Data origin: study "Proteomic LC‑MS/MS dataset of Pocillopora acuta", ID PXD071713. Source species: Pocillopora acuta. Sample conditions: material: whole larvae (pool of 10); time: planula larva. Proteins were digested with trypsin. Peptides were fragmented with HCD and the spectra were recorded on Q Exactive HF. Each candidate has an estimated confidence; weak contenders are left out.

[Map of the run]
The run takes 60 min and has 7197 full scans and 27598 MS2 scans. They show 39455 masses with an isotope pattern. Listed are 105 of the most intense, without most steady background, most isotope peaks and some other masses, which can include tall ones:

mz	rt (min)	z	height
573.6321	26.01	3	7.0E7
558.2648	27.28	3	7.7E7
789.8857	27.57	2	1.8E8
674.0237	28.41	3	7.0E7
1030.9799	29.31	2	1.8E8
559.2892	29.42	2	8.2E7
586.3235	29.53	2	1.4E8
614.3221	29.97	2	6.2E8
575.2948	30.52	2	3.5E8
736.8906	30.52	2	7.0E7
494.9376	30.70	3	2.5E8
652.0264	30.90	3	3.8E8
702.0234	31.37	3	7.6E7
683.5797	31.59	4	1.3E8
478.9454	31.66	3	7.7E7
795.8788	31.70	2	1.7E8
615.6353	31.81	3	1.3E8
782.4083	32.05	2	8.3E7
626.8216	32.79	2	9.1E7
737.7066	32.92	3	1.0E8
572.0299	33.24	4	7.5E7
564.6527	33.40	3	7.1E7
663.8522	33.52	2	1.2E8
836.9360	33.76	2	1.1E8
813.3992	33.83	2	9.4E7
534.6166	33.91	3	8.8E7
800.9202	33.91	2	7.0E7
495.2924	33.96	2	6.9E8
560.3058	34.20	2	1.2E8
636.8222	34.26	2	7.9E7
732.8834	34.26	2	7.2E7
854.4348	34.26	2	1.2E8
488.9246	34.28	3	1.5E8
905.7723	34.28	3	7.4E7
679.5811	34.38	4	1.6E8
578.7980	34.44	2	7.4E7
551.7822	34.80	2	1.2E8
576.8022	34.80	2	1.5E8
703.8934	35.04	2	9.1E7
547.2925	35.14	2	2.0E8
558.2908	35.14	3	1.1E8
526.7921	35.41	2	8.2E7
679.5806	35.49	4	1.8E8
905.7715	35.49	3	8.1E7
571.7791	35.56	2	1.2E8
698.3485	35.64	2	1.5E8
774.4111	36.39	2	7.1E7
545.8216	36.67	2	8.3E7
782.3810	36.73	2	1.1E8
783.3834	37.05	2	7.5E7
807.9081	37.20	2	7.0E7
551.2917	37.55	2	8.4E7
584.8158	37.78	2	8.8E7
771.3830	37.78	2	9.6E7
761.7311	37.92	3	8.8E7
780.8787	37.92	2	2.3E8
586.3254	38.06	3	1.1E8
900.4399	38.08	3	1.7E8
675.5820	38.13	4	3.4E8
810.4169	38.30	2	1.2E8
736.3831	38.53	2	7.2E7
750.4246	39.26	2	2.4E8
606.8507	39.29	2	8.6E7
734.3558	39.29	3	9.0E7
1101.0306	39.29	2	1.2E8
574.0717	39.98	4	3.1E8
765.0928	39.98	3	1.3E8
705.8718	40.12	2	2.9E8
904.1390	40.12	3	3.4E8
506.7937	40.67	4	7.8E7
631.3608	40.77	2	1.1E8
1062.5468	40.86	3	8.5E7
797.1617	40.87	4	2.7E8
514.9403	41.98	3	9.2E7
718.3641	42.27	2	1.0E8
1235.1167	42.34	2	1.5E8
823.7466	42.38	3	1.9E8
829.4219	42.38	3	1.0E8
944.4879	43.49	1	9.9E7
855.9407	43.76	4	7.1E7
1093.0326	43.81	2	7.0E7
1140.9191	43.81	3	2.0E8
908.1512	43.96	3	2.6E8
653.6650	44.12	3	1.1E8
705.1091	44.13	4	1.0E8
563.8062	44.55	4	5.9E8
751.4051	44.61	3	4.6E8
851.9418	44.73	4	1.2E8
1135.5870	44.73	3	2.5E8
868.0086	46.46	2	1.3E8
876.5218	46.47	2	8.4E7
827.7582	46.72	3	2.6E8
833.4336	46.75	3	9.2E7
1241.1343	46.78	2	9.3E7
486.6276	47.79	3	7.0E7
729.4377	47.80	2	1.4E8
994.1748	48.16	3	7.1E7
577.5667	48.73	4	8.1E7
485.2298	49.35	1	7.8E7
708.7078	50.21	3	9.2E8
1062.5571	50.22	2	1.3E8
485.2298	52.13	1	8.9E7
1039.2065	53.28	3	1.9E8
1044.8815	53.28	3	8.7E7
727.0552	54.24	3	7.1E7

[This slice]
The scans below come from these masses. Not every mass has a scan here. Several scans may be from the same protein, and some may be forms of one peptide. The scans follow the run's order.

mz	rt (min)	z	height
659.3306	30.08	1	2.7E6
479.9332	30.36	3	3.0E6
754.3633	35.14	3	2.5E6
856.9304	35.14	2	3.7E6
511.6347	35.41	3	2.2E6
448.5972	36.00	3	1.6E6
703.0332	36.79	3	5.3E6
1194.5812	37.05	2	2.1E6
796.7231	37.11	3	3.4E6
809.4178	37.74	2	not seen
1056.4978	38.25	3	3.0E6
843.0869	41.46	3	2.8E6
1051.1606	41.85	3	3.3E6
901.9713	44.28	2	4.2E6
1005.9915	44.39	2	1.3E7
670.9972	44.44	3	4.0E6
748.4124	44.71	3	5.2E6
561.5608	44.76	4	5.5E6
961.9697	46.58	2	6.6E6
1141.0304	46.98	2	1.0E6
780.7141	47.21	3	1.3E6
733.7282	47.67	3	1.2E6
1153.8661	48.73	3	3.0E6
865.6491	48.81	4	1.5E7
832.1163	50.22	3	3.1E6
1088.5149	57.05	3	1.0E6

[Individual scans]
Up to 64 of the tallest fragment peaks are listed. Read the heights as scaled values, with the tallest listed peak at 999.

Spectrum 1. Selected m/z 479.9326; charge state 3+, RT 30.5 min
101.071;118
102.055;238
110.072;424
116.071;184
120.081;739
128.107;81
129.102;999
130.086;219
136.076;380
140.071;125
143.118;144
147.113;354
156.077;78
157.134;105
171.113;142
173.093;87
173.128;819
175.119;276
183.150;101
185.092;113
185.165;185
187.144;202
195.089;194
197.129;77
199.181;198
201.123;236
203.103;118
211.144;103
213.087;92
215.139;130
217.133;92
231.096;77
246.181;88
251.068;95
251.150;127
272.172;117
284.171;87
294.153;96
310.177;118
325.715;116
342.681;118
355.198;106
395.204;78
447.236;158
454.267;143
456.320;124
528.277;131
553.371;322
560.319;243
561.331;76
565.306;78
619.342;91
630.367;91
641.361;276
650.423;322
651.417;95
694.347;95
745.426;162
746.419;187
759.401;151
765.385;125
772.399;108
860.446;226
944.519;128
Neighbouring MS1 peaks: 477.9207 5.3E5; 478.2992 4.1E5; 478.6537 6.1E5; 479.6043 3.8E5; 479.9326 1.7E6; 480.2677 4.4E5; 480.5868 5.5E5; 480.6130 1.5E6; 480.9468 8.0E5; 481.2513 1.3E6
Annotated peaks: {"y1": 147.11, "y2": 310.18, "y3": 447.24, "y4": 560.32, "y8": 944.52, "y11++": 619.34, "b2": 201.12, "b4": 395.20, "b6": 565.31, "b7": 694.35, "b8": 765.39, "y1-H2O": 129.10, "y1-NH3": 130.09, "a2": 173.13, "int(GHV)": 294.15, "Imm-E": 102.06, "Imm-H": 110.07, "Imm-Y": 136.08}
Top candidate: SLGHVAEAILHYK
How sure: firm
From: Uncharacterized protein (pdam_00009522, A0A3M6UYF1, Pocillopora damicornis)

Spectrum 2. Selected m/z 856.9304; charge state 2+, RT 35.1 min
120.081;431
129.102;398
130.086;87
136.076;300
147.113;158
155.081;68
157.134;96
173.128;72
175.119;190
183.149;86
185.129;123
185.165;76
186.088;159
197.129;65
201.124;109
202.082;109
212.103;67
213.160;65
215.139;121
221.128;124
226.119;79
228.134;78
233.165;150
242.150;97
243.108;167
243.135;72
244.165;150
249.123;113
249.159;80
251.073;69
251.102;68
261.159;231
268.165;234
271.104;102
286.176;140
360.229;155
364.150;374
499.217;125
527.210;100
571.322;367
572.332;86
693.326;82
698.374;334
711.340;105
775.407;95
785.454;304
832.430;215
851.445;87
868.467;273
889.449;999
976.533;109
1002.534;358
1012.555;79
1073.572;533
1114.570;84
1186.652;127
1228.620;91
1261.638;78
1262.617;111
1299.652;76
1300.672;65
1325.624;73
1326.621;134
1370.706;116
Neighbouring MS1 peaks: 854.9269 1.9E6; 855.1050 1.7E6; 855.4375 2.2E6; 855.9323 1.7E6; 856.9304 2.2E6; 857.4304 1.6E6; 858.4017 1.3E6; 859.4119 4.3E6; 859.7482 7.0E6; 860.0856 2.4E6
Annotated peaks: {"y1": 175.12, "y9": 775.41, "y10": 832.43, "y11": 889.45, "y12": 1002.53, "y13": 1073.57, "y14": 1186.65, "b2": 249.12, "b3": 364.15, "b4": 527.21, "b6": 711.34, "b6-H2O": 693.33, "a2": 221.13, "a4": 499.22, "int(GGS)": 202.08, "int(IGG)": 228.13, "int(AIG)": 242.15, "Imm-F": 120.08, "Imm-Y": 136.08}
Top candidate: TFDYIAIGGGSGGLASAR
How sure: firm
From: glutathione-disulfide reductase (pdam_00015501, A0A3M6UPZ4, Pocillopora damicornis)

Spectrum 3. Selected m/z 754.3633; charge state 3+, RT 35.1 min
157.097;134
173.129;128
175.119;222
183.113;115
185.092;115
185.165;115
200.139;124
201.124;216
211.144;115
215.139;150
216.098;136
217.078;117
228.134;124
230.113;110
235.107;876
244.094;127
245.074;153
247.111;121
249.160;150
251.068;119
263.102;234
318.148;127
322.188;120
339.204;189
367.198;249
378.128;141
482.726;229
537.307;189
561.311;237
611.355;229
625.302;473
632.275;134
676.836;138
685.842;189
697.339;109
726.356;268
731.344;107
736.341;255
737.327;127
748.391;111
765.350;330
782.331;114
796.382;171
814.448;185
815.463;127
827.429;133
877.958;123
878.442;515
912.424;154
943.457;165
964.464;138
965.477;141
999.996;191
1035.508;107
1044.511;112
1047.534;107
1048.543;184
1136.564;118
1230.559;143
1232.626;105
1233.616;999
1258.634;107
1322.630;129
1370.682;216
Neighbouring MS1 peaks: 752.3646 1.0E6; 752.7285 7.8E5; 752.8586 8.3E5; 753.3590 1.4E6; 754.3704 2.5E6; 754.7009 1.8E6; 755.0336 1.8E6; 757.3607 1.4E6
Annotated peaks: {"y1": 175.12, "y6": 748.39, "y8": 964.46, "y9": 1035.51, "y10": 1136.56, "y11": 1233.62, "y12": 1370.68, "y12++": 685.84, "y15++": 827.43, "y16++": 877.96, "y18++": 1000.00, "b2": 263.10, "b3": 378.13, "y12-H2O++": 676.84, "a2": 235.11, "int(AIH)": 322.19}
Top candidate: DFDETVAIHPTASEELVTMR
How sure: firm
From: glutathione-disulfide reductase (pdam_00015501, A0A3M6UPZ4, Pocillopora damicornis)

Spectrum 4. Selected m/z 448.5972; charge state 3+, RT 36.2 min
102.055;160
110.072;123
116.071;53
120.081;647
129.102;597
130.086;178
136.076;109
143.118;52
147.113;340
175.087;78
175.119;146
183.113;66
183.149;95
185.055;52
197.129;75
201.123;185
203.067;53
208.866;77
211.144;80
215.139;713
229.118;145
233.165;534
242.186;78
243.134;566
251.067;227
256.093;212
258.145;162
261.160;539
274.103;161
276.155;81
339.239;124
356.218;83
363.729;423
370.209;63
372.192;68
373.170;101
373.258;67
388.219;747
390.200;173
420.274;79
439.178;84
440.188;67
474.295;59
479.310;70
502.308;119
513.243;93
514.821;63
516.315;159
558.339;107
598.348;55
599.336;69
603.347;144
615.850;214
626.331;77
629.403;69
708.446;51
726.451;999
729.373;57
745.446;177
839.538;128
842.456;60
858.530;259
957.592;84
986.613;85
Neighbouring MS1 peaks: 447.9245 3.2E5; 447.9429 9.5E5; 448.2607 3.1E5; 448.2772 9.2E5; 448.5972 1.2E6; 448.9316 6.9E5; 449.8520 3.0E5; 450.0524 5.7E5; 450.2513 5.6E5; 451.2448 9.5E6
Annotated peaks: {"y1": 147.11, "y2": 276.16, "y6": 745.45, "y7": 858.53, "y8": 957.59, "y9++": 514.82, "y10++": 558.34, "y11++": 615.85, "b2": 229.12, "b6": 599.34, "b8": 842.46, "y1-H2O": 129.10, "y1-NH3": 130.09, "y2-H2O": 258.15, "a2": 201.12, "Imm-E": 102.06}
Top candidate: IDSAVLKDILEK
How sure: firm
From: L-tyrosine decarboxylase (pdam_00012806, A0A3M6T825, Pocillopora damicornis)

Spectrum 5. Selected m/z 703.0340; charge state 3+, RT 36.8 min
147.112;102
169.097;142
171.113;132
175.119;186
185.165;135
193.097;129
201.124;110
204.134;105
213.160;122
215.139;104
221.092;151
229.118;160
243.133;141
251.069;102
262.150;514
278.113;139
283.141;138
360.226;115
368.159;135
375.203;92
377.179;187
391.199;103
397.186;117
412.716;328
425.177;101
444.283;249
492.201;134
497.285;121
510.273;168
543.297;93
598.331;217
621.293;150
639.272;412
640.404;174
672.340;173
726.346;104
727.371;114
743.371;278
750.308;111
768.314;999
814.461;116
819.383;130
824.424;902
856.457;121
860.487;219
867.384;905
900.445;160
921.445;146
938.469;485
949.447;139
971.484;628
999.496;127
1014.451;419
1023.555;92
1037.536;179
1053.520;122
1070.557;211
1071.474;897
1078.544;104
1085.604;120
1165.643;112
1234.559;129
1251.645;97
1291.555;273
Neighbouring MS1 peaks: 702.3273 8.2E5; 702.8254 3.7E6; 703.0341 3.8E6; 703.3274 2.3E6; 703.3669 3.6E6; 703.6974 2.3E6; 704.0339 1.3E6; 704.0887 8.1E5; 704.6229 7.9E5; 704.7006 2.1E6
Annotated peaks: {"y1": 147.11, "y2": 204.13, "y4": 360.23, "y5": 497.29, "y6": 598.33, "y7": 727.37, "y8": 824.42, "y8++": 412.72, "y9": 938.47, "y10": 1037.54, "y12": 1251.65, "b2": 169.10, "b7": 743.37, "b8": 856.46, "b9": 971.48, "b10": 1070.56, "y9-NH3": 921.45, "y10-H2O++": 510.27, "b7-NH3": 726.35, "b10-NH3": 1053.52, "int(PAN)": 283.14, "int(ETH)": 368.16, "int(NFL)": 375.20, "int(ETHG)": 425.18}
Top candidate: APANFLEIDVVNPETHGVGK
How sure: firm
From: Sorting nexin-3 (pdam_00002068, A0A3M6TXB3, Pocillopora damicornis)

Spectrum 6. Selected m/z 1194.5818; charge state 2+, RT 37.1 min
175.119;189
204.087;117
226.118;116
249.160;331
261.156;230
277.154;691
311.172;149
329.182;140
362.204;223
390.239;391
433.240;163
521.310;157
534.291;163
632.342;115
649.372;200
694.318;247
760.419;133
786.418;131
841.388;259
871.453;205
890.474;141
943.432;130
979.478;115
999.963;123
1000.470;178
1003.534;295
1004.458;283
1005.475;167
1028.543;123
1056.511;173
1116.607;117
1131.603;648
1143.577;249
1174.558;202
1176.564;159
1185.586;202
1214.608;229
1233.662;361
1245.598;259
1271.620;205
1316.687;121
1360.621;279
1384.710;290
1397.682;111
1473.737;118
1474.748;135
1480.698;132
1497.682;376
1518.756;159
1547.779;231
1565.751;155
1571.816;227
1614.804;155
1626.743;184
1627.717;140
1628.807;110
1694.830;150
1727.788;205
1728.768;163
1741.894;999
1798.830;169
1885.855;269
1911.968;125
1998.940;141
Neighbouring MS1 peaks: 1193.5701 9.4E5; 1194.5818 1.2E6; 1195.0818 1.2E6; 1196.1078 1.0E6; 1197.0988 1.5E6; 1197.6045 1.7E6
Annotated peaks: {"y2": 261.16, "y3": 362.20, "y4": 433.24, "y5": 534.29, "y6": 694.32, "y7": 841.39, "y8": 1004.46, "y10": 1174.56, "y11": 1245.60, "y12": 1360.62, "y13": 1497.68, "y14": 1626.74, "y15": 1727.79, "y16": 1798.83, "y17": 1885.86, "y17++": 943.43, "y18": 1998.94, "y18++": 999.96, "y19++": 1056.51, "b2": 277.15, "b3": 390.24, "b9": 1028.54, "b10": 1143.58, "b11": 1214.61, "b12": 1271.62, "b13": 1384.71, "b14": 1547.78, "b15": 1694.83, "a2": 249.16, "precursor-H2O++": 1185.59, "y18++ 13C": 1000.47}
Top candidate: YIILSATEHDAGLYFC(cam)TATNK
How sure: firm
From: Sushi, von Willebrand factor type A, EGF and pentraxin domain-containing protein 1 (pdam_00023983, A0A3M6UNN4, Pocillopora damicornis)

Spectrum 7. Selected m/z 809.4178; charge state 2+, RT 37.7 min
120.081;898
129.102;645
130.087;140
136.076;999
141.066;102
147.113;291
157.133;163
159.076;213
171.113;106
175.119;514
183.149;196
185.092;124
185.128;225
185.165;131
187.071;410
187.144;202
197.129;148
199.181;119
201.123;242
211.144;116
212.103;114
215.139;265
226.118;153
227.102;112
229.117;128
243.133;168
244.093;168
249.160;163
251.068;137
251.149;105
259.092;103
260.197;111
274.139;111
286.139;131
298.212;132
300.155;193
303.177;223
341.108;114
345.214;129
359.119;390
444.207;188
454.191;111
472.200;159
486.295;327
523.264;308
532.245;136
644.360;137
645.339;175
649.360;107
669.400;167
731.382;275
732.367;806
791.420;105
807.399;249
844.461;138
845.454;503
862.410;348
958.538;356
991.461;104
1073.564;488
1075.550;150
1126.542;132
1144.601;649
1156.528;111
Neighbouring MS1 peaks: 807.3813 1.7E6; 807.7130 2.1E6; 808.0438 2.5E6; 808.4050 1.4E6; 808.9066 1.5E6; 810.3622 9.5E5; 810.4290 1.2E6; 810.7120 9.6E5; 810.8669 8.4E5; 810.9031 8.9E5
Annotated peaks: {"y1": 147.11, "y2": 260.20, "y4": 486.30, "y5": 649.36, "b2": 243.13, "y1-H2O": 129.10, "y1-NH3": 130.09, "a2": 215.14, "Imm-Y": 136.08}
Top candidate: ELEELQNLYPEIK
How sure: good
From: Histone H4 (PMEA_00006789, A0AAU9WJH5, Pocillopora meandrina)

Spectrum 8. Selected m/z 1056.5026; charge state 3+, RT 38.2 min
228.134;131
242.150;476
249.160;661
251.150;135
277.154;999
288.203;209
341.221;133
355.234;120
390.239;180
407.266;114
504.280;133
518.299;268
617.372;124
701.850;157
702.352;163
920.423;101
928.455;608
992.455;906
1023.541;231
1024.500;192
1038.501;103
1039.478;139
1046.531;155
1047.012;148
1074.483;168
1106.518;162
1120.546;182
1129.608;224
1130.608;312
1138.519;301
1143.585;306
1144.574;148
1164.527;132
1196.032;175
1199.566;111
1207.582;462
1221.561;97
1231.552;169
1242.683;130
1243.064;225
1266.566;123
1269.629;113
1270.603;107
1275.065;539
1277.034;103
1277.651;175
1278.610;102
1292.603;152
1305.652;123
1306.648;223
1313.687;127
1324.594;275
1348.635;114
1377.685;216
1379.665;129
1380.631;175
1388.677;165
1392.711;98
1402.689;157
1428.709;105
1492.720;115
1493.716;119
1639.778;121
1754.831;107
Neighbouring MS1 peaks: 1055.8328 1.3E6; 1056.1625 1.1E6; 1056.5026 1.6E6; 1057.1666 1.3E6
Annotated peaks: {"y2": 288.20, "y8": 992.46, "y9": 1120.55, "y10": 1207.58, "y11": 1306.65, "y12": 1377.69, "y13": 1492.72, "y14": 1639.78, "y15": 1754.83, "y18++": 1074.48, "y20++": 1138.52, "y21++": 1196.03, "y22++": 1231.55, "y23++": 1275.07, "y24++": 1324.59, "b2": 277.15, "b3": 390.24, "b4": 518.30, "b5": 617.37, "y8-CH4SO": 928.46, "y10-CH4SO": 1143.59, "y12-CH4SO": 1313.69, "y13-CH4SO": 1428.71, "y20-CH4SO++": 1106.52, "y23-CH4SO++": 1243.06, "y23-NH3++": 1266.57, "y24-CH4SO++": 1292.60, "a2": 249.16, "int(QV)": 228.13, "int(IQ)": 242.15, "int(IQV)": 341.22, "int(LIQ)": 355.23, "y13 13C": 1493.72}
Top candidate: YLIQVSADGATYEDFDAVSKPM(ox)AEMEIR selected as M+2
How sure: tentative
Other contenders: YLIQVSADGATYEDFDAVSKPMAEM(ox)EIR selected as M+2 (tentative)
From: Sushi, von Willebrand factor type A, EGF and pentraxin domain-containing protein 1 (pdam_00023983, A0A3M6UNN4, Pocillopora damicornis)

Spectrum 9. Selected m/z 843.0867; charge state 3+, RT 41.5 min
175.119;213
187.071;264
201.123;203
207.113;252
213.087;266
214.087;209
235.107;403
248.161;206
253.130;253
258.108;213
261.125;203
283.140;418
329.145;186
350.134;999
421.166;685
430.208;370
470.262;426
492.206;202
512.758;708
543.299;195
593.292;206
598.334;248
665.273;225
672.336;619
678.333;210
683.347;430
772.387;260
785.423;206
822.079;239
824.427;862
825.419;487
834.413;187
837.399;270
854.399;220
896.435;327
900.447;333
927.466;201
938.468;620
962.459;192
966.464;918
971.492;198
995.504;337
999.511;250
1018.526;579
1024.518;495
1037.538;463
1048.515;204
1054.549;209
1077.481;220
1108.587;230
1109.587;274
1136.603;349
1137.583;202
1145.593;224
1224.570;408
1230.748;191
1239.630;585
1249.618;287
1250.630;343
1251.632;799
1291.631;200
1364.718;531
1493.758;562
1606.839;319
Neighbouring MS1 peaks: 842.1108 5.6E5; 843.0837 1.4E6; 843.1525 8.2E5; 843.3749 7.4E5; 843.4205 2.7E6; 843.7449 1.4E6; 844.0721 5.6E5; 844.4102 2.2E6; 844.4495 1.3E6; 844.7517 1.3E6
Against scan 5, this peptide measures about 420.16 Da heavier. Recurring here: scan 5's y6, y8, y9, y10 and y12.
Annotated peaks: {"y6": 598.33, "y8": 824.43, "y9": 938.47, "y10": 1037.54, "y11": 1136.60, "y12": 1251.63, "y13": 1364.72, "y14": 1493.76, "y15": 1606.84, "y19++": 1018.53, "b2": 187.07, "b3": 350.13, "b5": 492.21, "int(PAN)": 283.14, "int(PANF)": 430.21, "int(PANFLE)": 672.34}
Top candidate: DAYAAPANFLEIDVVNPETHGVGK
How sure: firm
From: Sorting nexin-3 (pdam_00002068, A0A3M6TXB3, Pocillopora damicornis)

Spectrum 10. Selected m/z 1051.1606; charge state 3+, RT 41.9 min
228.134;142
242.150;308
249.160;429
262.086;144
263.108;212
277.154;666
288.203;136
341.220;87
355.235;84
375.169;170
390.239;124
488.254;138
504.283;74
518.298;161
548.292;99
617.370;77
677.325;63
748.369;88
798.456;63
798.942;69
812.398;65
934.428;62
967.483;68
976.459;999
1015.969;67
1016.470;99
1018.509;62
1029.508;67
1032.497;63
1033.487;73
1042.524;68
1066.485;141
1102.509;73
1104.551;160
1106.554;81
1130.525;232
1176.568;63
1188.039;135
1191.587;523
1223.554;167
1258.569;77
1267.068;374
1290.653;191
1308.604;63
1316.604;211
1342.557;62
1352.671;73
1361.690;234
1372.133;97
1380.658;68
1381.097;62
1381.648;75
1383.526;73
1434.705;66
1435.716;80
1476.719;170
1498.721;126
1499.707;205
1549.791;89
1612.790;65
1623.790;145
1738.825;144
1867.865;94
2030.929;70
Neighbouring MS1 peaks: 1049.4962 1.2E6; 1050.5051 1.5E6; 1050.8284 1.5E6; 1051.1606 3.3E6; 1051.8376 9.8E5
Annotated peaks: {"y2": 288.20, "y4": 548.29, "y5": 677.33, "y6": 748.37, "y8": 976.46, "y9": 1104.55, "y10": 1191.59, "y11": 1290.65, "y12": 1361.69, "y13": 1476.72, "y14": 1623.79, "y14++": 812.40, "y15": 1738.83, "y16": 1867.87, "y16++": 934.43, "y17": 2030.93, "y17++": 1015.97, "y18++": 1066.49, "y20++": 1130.53, "y21++": 1188.04, "y22++": 1223.55, "y23++": 1267.07, "y24++": 1316.60, "b2": 277.15, "b3": 390.24, "b4": 518.30, "b5": 617.37, "b10": 1018.51, "y23-NH3++": 1258.57, "y25-NH3++": 1372.13, "a2": 249.16, "int(QV)": 228.13, "int(IQ)": 242.15, "int(IQV)": 341.22, "int(LIQ)": 355.24, "y17++ 13C": 1016.47}
Top candidate: YLIQVSADGATYEDFDAVSKPMAEMEIR selected as M+2
How sure: firm
From: Sushi, von Willebrand factor type A, EGF and pentraxin domain-containing protein 1 (pdam_00023983, A0A3M6UNN4, Pocillopora damicornis)

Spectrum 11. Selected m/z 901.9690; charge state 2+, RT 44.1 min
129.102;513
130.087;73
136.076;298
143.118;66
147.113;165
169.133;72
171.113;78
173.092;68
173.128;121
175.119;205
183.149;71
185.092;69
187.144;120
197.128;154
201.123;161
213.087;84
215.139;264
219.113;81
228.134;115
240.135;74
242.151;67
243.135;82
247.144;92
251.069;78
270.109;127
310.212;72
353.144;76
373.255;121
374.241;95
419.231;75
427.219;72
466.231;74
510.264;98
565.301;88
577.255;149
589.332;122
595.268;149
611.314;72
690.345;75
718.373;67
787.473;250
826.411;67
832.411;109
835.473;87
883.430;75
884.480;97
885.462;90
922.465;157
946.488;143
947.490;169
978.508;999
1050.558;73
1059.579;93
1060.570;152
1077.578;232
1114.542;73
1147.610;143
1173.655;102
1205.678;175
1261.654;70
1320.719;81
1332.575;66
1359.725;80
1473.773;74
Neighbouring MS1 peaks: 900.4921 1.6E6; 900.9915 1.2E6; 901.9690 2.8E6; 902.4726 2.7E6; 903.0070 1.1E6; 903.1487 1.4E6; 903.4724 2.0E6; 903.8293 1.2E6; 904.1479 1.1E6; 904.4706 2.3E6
Annotated peaks: {"y1": 147.11, "y3": 374.24, "y8": 978.51, "y9": 1077.58, "b2": 243.14, "y1-H2O": 129.10, "y1-NH3": 130.09, "y9-H2O": 1059.58, "y9-NH3": 1060.57, "y10-NH3": 1173.66, "b6-H2O": 595.27, "a2": 215.14, "int(GPD)": 270.11, "int(LVP)": 310.21, "int(PDTL)": 427.22}
Top candidate: EIGPDTLVPC(cam)FTVNLK
How sure: good
From: L-tyrosine decarboxylase (pdam_00012806, A0A3M6T825, Pocillopora damicornis)

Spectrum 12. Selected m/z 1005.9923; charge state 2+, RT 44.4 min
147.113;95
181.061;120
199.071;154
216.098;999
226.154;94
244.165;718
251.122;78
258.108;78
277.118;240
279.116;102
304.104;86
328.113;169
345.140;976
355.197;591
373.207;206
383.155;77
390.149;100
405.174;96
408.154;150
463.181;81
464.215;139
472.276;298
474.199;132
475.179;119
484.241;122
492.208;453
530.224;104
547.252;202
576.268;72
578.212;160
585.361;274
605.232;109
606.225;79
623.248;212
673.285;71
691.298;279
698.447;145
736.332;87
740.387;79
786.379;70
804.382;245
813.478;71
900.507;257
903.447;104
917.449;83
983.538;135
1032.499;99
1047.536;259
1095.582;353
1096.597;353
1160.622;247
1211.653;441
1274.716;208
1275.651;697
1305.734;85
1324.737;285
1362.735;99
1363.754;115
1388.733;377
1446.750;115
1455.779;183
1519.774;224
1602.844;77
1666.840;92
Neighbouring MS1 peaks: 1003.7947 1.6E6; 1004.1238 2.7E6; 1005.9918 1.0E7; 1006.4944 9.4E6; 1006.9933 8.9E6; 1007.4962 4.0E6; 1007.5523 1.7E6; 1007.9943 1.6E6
Annotated peaks: {"y1": 147.11, "y10": 1095.58, "y12": 1305.73, "y13": 1362.74, "b6": 578.21}
Top candidate: SFDNGGAGPIPYFSGIINGK
How sure: good
From: Uncharacterized protein (pdam_00009522, A0A3M6UYF1, Pocillopora damicornis)

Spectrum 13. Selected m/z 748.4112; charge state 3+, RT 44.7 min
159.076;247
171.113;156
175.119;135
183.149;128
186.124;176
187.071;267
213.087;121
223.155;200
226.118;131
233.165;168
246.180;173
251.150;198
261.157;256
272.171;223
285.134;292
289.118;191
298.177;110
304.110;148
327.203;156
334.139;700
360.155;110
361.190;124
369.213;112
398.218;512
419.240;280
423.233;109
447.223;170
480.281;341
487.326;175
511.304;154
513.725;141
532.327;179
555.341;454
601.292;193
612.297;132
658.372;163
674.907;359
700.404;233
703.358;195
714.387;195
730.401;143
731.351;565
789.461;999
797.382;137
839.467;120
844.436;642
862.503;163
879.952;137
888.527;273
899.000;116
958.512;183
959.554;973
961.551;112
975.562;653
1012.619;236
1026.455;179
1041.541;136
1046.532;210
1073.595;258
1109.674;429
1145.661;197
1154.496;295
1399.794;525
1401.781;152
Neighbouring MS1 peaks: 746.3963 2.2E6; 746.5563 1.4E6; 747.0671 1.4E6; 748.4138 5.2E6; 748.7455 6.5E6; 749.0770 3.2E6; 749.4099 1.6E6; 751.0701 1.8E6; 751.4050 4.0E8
Annotated peaks: {"y2": 246.18, "y4": 487.33, "y7": 862.50, "y8": 959.55, "y8++": 480.28, "y9": 1073.60, "y12": 1399.79, "y12++": 700.40, "y15++": 899.00, "b2": 187.07, "b3": 334.14, "b4": 447.22, "b6": 731.35, "b7": 844.44, "a2": 159.08, "a6": 703.36, "int(PTK)": 327.20, "int(PDF)": 360.16, "int(LFH)": 398.22, "int(LFHI)": 511.30}
Top candidate: DAFLFHIPTKNPDFLQIVK
How sure: firm
From: L-tyrosine decarboxylase (pdam_00012806, A0A3M6T825, Pocillopora damicornis)

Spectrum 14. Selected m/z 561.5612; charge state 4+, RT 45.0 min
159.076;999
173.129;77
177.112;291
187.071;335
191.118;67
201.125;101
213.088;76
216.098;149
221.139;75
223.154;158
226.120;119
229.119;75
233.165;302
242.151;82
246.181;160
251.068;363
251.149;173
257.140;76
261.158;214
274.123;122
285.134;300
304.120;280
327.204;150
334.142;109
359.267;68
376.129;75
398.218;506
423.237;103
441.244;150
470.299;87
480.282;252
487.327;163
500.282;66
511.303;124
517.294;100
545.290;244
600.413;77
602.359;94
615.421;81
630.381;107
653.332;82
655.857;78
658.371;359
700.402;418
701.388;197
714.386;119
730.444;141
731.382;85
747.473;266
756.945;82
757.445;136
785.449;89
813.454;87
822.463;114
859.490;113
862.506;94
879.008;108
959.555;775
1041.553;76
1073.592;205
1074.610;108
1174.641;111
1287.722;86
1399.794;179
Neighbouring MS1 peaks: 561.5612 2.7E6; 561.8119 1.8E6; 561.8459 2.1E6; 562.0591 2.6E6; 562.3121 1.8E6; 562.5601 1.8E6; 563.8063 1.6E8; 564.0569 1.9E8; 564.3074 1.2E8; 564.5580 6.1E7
The same neutral mass as scan 13, at another charge and at about the same time. Recurring here: that scan's y2, y4, y7, y8, y8++, y9, y12 and y12++.
Annotated peaks: {"y2": 246.18, "y3": 359.27, "y4": 487.33, "y5": 600.41, "y6": 747.47, "y7": 862.51, "y8": 959.56, "y8++": 480.28, "y9": 1073.59, "y12": 1399.79, "y12++": 700.40, "y13++": 756.95, "b2": 187.07, "b3": 334.14, "y4-NH3": 470.30, "y6-NH3": 730.44, "y7-NH3++": 423.24, "a2": 159.08, "int(PD)": 213.09, "int(HI-CO)": 223.15, "int(FL-CO)": 233.17, "int(LQ)": 242.15, "int(HI)": 251.15, "int(FH-CO)": 257.14, "int(FL)": 261.16, "int(FH)": 285.13, "int(PTK)": 327.20, "int(LFH)": 398.22, "int(PTKN)": 441.24, "int(LFHI)": 511.30, "int(FLFH)": 545.29, "int(PDFLQI)": 714.39, "y13++ 13C": 757.45}
Top candidate: DAFLFHIPTKNPDFLQIVK
How sure: firm
From: L-tyrosine decarboxylase (pdam_00012806, A0A3M6T825, Pocillopora damicornis)

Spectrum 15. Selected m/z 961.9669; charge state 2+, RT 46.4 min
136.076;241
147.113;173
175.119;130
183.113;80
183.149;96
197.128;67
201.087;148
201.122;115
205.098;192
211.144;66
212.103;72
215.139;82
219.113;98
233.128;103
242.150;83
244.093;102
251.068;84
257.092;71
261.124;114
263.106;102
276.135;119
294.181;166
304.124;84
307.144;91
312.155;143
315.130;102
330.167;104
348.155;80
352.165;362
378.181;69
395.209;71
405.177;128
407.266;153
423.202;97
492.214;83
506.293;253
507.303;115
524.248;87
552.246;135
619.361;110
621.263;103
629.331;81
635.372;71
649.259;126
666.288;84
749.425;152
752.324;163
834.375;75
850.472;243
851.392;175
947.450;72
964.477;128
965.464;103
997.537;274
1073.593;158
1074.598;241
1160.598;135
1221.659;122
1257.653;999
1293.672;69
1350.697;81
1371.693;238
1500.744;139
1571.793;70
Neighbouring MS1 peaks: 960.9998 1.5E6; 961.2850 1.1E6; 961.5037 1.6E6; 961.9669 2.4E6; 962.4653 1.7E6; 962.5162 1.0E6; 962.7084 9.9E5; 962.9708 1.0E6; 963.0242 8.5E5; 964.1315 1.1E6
Annotated peaks: {"y1": 147.11, "y2": 294.18, "y3": 407.27, "y5": 635.37, "y6": 749.43, "y7": 850.47, "y8": 997.54, "y9": 1160.60, "y10": 1257.65, "y10++": 629.33, "y11": 1371.69, "y12": 1500.74, "y13": 1571.79, "b2": 205.10, "b3": 352.17, "b4": 423.20, "b5": 552.25, "b6": 666.29, "b6-NH3": 649.26, "a4": 395.21, "a5": 524.25, "int(AE)": 201.09, "int(NP)": 212.10, "int(FA)": 219.11, "int(PY-CO)": 233.13, "int(EN)": 244.09, "int(PY)": 261.12, "int(GFA)": 276.14, "int(AEN)": 315.13, "int(FAE)": 348.16, "int(GFAE)": 405.18, "int(PYFTNE)": 752.32, "Imm-Y": 136.08}
Top candidate: FGFAENPYFTNEVLFK
How sure: firm
From: Protein SET (pdam_00000188, A0A3M6UWX5, Pocillopora damicornis)

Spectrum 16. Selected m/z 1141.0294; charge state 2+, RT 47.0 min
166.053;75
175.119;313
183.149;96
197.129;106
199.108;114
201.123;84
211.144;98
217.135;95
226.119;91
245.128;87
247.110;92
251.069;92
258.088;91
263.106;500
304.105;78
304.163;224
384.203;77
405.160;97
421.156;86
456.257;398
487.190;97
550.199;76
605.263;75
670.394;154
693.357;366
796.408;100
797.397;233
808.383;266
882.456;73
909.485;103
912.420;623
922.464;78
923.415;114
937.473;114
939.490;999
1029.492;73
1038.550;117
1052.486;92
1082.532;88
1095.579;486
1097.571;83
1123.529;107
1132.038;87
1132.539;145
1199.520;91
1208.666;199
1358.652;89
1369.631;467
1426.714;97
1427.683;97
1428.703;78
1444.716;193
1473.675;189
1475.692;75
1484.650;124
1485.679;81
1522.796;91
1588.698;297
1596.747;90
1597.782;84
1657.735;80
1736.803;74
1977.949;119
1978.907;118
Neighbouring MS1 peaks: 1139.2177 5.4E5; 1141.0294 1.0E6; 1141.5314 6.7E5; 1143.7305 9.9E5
Annotated peaks: {"y1": 175.12, "y2": 304.16, "y5": 693.36, "y6": 808.38, "y7": 923.42, "y9": 1199.52, "y11": 1369.63, "y12": 1484.65, "b7": 797.40, "b8": 912.42, "b10": 1082.53, "b12": 1358.65, "b13": 1473.68, "b14": 1588.70, "a2": 197.13, "precursor-H2O++": 1132.04, "precursor-H2O++ 13C": 1132.54}
Top candidate: (pyro)-QLPFRGDDGIFEDDFIEER
How sure: good
From: Sorting nexin-3 (pdam_00002068, A0A3M6TXB3, Pocillopora damicornis)

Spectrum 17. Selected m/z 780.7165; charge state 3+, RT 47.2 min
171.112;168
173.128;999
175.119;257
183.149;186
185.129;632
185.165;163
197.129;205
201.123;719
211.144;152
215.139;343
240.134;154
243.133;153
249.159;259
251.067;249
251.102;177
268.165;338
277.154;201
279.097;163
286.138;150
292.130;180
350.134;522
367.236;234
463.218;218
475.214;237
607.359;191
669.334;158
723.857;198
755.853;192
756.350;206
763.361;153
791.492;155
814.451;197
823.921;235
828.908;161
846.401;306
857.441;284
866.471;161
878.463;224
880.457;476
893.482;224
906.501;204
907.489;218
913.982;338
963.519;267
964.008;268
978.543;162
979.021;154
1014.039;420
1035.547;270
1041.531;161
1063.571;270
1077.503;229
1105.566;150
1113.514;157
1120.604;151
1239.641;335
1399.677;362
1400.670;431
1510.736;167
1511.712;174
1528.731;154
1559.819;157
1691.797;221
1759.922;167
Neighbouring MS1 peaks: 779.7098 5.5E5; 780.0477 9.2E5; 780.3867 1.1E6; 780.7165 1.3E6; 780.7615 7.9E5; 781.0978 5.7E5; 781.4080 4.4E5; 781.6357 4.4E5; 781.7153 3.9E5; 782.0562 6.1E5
Annotated peaks: -
Top candidate: no peptide assigned

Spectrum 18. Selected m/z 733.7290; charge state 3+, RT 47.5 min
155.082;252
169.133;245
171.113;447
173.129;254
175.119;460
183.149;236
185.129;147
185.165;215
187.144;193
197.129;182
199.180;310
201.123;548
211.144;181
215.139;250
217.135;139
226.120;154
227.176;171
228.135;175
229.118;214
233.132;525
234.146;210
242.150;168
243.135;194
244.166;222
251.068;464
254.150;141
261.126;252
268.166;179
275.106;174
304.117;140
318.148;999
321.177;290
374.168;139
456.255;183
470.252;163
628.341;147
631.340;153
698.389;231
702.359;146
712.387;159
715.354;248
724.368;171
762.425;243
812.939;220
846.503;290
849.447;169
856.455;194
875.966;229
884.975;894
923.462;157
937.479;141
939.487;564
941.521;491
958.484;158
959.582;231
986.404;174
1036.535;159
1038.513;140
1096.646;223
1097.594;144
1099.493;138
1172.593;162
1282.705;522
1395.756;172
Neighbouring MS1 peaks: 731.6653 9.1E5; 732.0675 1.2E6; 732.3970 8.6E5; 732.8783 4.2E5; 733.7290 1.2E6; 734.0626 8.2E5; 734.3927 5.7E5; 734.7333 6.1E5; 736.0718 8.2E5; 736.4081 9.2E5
Annotated peaks: {"y2": 234.15, "y3": 321.18, "y8": 846.50, "y9": 959.58, "y10": 1096.65, "y12": 1282.71, "y13++": 698.39, "y15++": 762.43, "y16++": 812.94, "y17++": 856.46, "y18++": 884.98, "y19++": 941.52, "b2": 171.11, "b3": 318.15, "y18-H2O++": 875.97, "b3-CH4SO": 254.15, "b5-H2O": 470.25, "b8-H2O": 715.35, "int(GAI)": 242.15}
Top candidate: AVM(ox)IGSTGAIGEHLLGELLSSK
How sure: firm
From: Protein HTATIP2 (PMEA_00018304, A0AAU9X7H0, Pocillopora meandrina)

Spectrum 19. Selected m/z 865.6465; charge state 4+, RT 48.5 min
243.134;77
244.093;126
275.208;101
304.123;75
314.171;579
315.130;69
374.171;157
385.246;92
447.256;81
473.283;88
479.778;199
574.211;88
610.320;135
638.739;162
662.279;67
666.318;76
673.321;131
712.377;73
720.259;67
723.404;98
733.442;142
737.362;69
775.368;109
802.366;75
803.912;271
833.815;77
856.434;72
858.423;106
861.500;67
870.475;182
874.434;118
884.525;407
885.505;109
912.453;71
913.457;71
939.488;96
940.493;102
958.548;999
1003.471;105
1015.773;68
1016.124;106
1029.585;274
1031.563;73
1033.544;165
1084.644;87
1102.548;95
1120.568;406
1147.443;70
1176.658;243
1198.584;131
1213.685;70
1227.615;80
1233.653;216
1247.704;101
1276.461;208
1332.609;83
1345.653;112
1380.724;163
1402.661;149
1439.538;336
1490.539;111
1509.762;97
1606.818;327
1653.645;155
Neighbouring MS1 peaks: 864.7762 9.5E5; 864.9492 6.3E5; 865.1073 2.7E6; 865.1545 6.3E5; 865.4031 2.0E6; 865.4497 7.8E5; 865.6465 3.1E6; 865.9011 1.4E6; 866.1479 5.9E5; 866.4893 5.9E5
Annotated peaks: {"y2": 275.21, "y4": 447.26, "y5": 610.32, "y6": 723.40, "y7": 870.48, "y8": 1033.54, "y9": 1120.57, "y10": 1233.65, "y11": 1380.72, "y12": 1509.76, "y13": 1606.82, "y13++": 803.91, "b3": 314.17, "y9-H2O": 1102.55, "b8-H2O": 912.45, "int(PEF)": 374.17, "b8-H2O 13C": 913.46}
Top candidate: VVDVPQYEHFDDDEYPEFLSYFLYGDKK selected as M+2
How sure: tentative
Other contenders: VVDVPQ(deam)YEHFDDDEYPEFLSYFLYGDKK selected as M+1 (speculative)
From: L-tyrosine decarboxylase (pdam_00012806, A0A3M6T825, Pocillopora damicornis)

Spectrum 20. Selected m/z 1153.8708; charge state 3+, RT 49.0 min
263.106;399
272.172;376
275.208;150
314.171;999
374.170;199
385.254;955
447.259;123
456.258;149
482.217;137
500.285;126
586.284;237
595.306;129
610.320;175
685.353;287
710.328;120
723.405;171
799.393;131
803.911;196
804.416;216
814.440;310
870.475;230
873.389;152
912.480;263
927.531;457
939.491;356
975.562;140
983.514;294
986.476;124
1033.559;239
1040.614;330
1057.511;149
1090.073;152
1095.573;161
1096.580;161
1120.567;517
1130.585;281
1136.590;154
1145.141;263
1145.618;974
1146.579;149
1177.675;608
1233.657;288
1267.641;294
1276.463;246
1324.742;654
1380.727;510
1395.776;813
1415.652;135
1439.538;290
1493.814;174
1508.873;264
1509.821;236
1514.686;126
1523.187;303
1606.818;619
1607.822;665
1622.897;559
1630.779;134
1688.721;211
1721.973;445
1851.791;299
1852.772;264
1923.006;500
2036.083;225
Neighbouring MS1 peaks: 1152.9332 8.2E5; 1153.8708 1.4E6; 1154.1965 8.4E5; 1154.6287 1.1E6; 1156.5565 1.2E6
Annotated peaks: {"y2": 275.21, "y4": 447.26, "y5": 610.32, "y6": 723.41, "y7": 870.48, "y9": 1120.57, "y10": 1233.66, "y11": 1380.73, "y13": 1606.82, "y13++": 803.91, "y24++": 1523.19, "b3": 314.17, "b14": 1688.72, "b15": 1851.79, "y24-NH3++": 1514.69, "b23-H2O++": 1415.65, "int(PEF)": 374.17, "y13++ 13C": 804.42, "y13 13C": 1607.82}
Top candidate: VVDVPQYEHFDDDEYPEFLSYFLYGDKK selected as M+2
How sure: good
From: L-tyrosine decarboxylase (pdam_00012806, A0A3M6T825, Pocillopora damicornis)

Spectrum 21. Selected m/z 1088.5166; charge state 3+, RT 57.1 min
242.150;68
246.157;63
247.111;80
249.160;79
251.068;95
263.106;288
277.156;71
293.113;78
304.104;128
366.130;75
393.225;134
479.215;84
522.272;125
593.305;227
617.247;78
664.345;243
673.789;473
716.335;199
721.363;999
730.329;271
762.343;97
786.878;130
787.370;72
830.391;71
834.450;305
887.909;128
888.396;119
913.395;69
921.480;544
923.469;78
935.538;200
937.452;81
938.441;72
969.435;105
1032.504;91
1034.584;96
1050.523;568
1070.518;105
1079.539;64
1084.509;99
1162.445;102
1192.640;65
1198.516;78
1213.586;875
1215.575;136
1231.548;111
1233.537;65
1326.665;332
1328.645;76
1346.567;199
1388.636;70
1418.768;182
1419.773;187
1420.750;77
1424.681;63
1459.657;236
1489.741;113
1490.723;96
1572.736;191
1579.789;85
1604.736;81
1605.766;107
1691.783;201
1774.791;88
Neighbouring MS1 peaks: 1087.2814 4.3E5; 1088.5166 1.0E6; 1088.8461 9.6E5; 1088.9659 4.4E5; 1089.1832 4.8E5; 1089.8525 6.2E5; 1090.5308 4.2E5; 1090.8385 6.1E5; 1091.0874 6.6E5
Annotated peaks: {"y2": 246.16, "y3": 393.23, "y4": 522.27, "y5": 593.31, "y6": 664.35, "y7": 721.36, "y8": 834.45, "y9": 921.48, "y10": 1050.52, "y11": 1213.59, "y12": 1326.67, "y13": 1489.74, "y15": 1691.78, "b3": 242.15, "b10": 1084.51, "b11": 1231.55, "b12": 1346.57, "b12++": 673.79, "b13": 1459.66, "b13++": 730.33, "b14": 1572.74, "b14++": 786.88, "b15++": 830.39, "b16": 1774.79, "b16++": 887.91, "b17++": 969.44, "y10-H2O": 1032.50, "int(YL-CO)": 249.16, "int(YL)": 277.16, "int(YE)": 293.11, "int(SDY)": 366.13, "int(LSDY)": 479.22}
Top candidate: LAGLENHSDFM(ox)DLLSDYLYESIGAAEFAR
How sure: firm
From: L-tyrosine decarboxylase (pdam_00012806, A0A3M6T825, Pocillopora damicornis)

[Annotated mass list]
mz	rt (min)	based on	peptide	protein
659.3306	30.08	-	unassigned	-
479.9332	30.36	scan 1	SLGHVAEAILHYK	Uncharacterized protein (A0A3M6UYF1)
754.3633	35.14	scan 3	DFDETVAIHPTASEELVTMR	glutathione-disulfide reductase (A0A3M6UPZ4)
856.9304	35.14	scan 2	TFDYIAIGGGSGGLASAR	glutathione-disulfide reductase (A0A3M6UPZ4)
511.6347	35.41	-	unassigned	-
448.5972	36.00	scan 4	IDSAVLKDILEK	L-tyrosine decarboxylase (A0A3M6T825)
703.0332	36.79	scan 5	APANFLEIDVVNPETHGVGK	Sorting nexin-3 (A0A3M6TXB3)
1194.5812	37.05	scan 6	YIILSATEHDAGLYFC(cam)TATNK	Sushi, von Willebrand factor type A, EGF and pentraxin domain-containing protein 1 (A0A3M6UNN4)
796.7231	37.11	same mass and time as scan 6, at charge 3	YIILSATEHDAGLYFC(cam)TATNK	Sushi, von Willebrand factor type A, EGF and pentraxin domain-containing protein 1 (A0A3M6UNN4)
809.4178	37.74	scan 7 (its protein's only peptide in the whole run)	ELEELQNLYPEIK	Histone H4 (A0AAU9WJH5) (rests on one peptide)
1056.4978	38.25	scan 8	YLIQVSADGATYEDFDAVSKPM(ox)AEMEIR selected as M+2 (site uncertain)	Sushi, von Willebrand factor type A, EGF and pentraxin domain-containing protein 1 (A0A3M6UNN4)
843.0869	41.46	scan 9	DAYAAPANFLEIDVVNPETHGVGK	Sorting nexin-3 (A0A3M6TXB3)
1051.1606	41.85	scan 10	YLIQVSADGATYEDFDAVSKPMAEMEIR selected as M+2	Sushi, von Willebrand factor type A, EGF and pentraxin domain-containing protein 1 (A0A3M6UNN4)
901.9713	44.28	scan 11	EIGPDTLVPC(cam)FTVNLK	L-tyrosine decarboxylase (A0A3M6T825)
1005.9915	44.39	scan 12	SFDNGGAGPIPYFSGIINGK	Uncharacterized protein (A0A3M6UYF1)
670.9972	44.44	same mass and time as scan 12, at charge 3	SFDNGGAGPIPYFSGIINGK	Uncharacterized protein (A0A3M6UYF1)
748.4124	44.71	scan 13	DAFLFHIPTKNPDFLQIVK	L-tyrosine decarboxylase (A0A3M6T825)
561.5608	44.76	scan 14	DAFLFHIPTKNPDFLQIVK	L-tyrosine decarboxylase (A0A3M6T825)
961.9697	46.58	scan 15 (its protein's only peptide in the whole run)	FGFAENPYFTNEVLFK	Protein SET (A0A3M6UWX5) (rests on one peptide)
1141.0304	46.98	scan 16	(pyro)-QLPFRGDDGIFEDDFIEER	Sorting nexin-3 (A0A3M6TXB3)
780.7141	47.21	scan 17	unassigned	-
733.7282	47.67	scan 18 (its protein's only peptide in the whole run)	AVM(ox)IGSTGAIGEHLLGELLSSK	Protein HTATIP2 (A0AAU9X7H0) (rests on one peptide)
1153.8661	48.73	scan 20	VVDVPQYEHFDDDEYPEFLSYFLYGDKK selected as M+2	L-tyrosine decarboxylase (A0A3M6T825)
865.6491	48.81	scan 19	VVDVPQYEHFDDDEYPEFLSYFLYGDKK selected as M+2 (uncertain)	L-tyrosine decarboxylase (A0A3M6T825)
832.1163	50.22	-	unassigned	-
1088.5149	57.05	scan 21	LAGLENHSDFM(ox)DLLSDYLYESIGAAEFAR	L-tyrosine decarboxylase (A0A3M6T825)

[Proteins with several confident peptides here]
- Scans 1 and 12: 2 peptides of Uncharacterized protein (pdam_00009522, A0A3M6UYF1, Pocillopora damicornis). These scans cover residues 919-938 and 1044-1056 of its 1363 residues.
- Scans 2 and 3: 2 peptides of glutathione-disulfide reductase (pdam_00015501, A0A3M6UPZ4, Pocillopora damicornis). These scans cover residues 15-32 and 557-576 of its 576 residues.
- Scans 4, 11, 13, 14, 19, 20 and 21: 5 peptides of L-tyrosine decarboxylase (pdam_00012806, A0A3M6T825, Pocillopora damicornis). These scans cover residues 275-303, 348-359, 608-623 and 842-888 of its 968 residues.
- Scans 5, 9 and 16: 3 peptides of Sorting nexin-3 (pdam_00002068, A0A3M6TXB3, Pocillopora damicornis). These scans cover residues 25-48 and 105-123 of its 167 residues.
- Scans 6, 8 and 10: 2 peptides of Sushi, von Willebrand factor type A, EGF and pentraxin domain-containing protein 1 (pdam_00023983, A0A3M6UNN4, Pocillopora damicornis). These scans cover residues 101-128 and 993-1013 of its 1071 residues.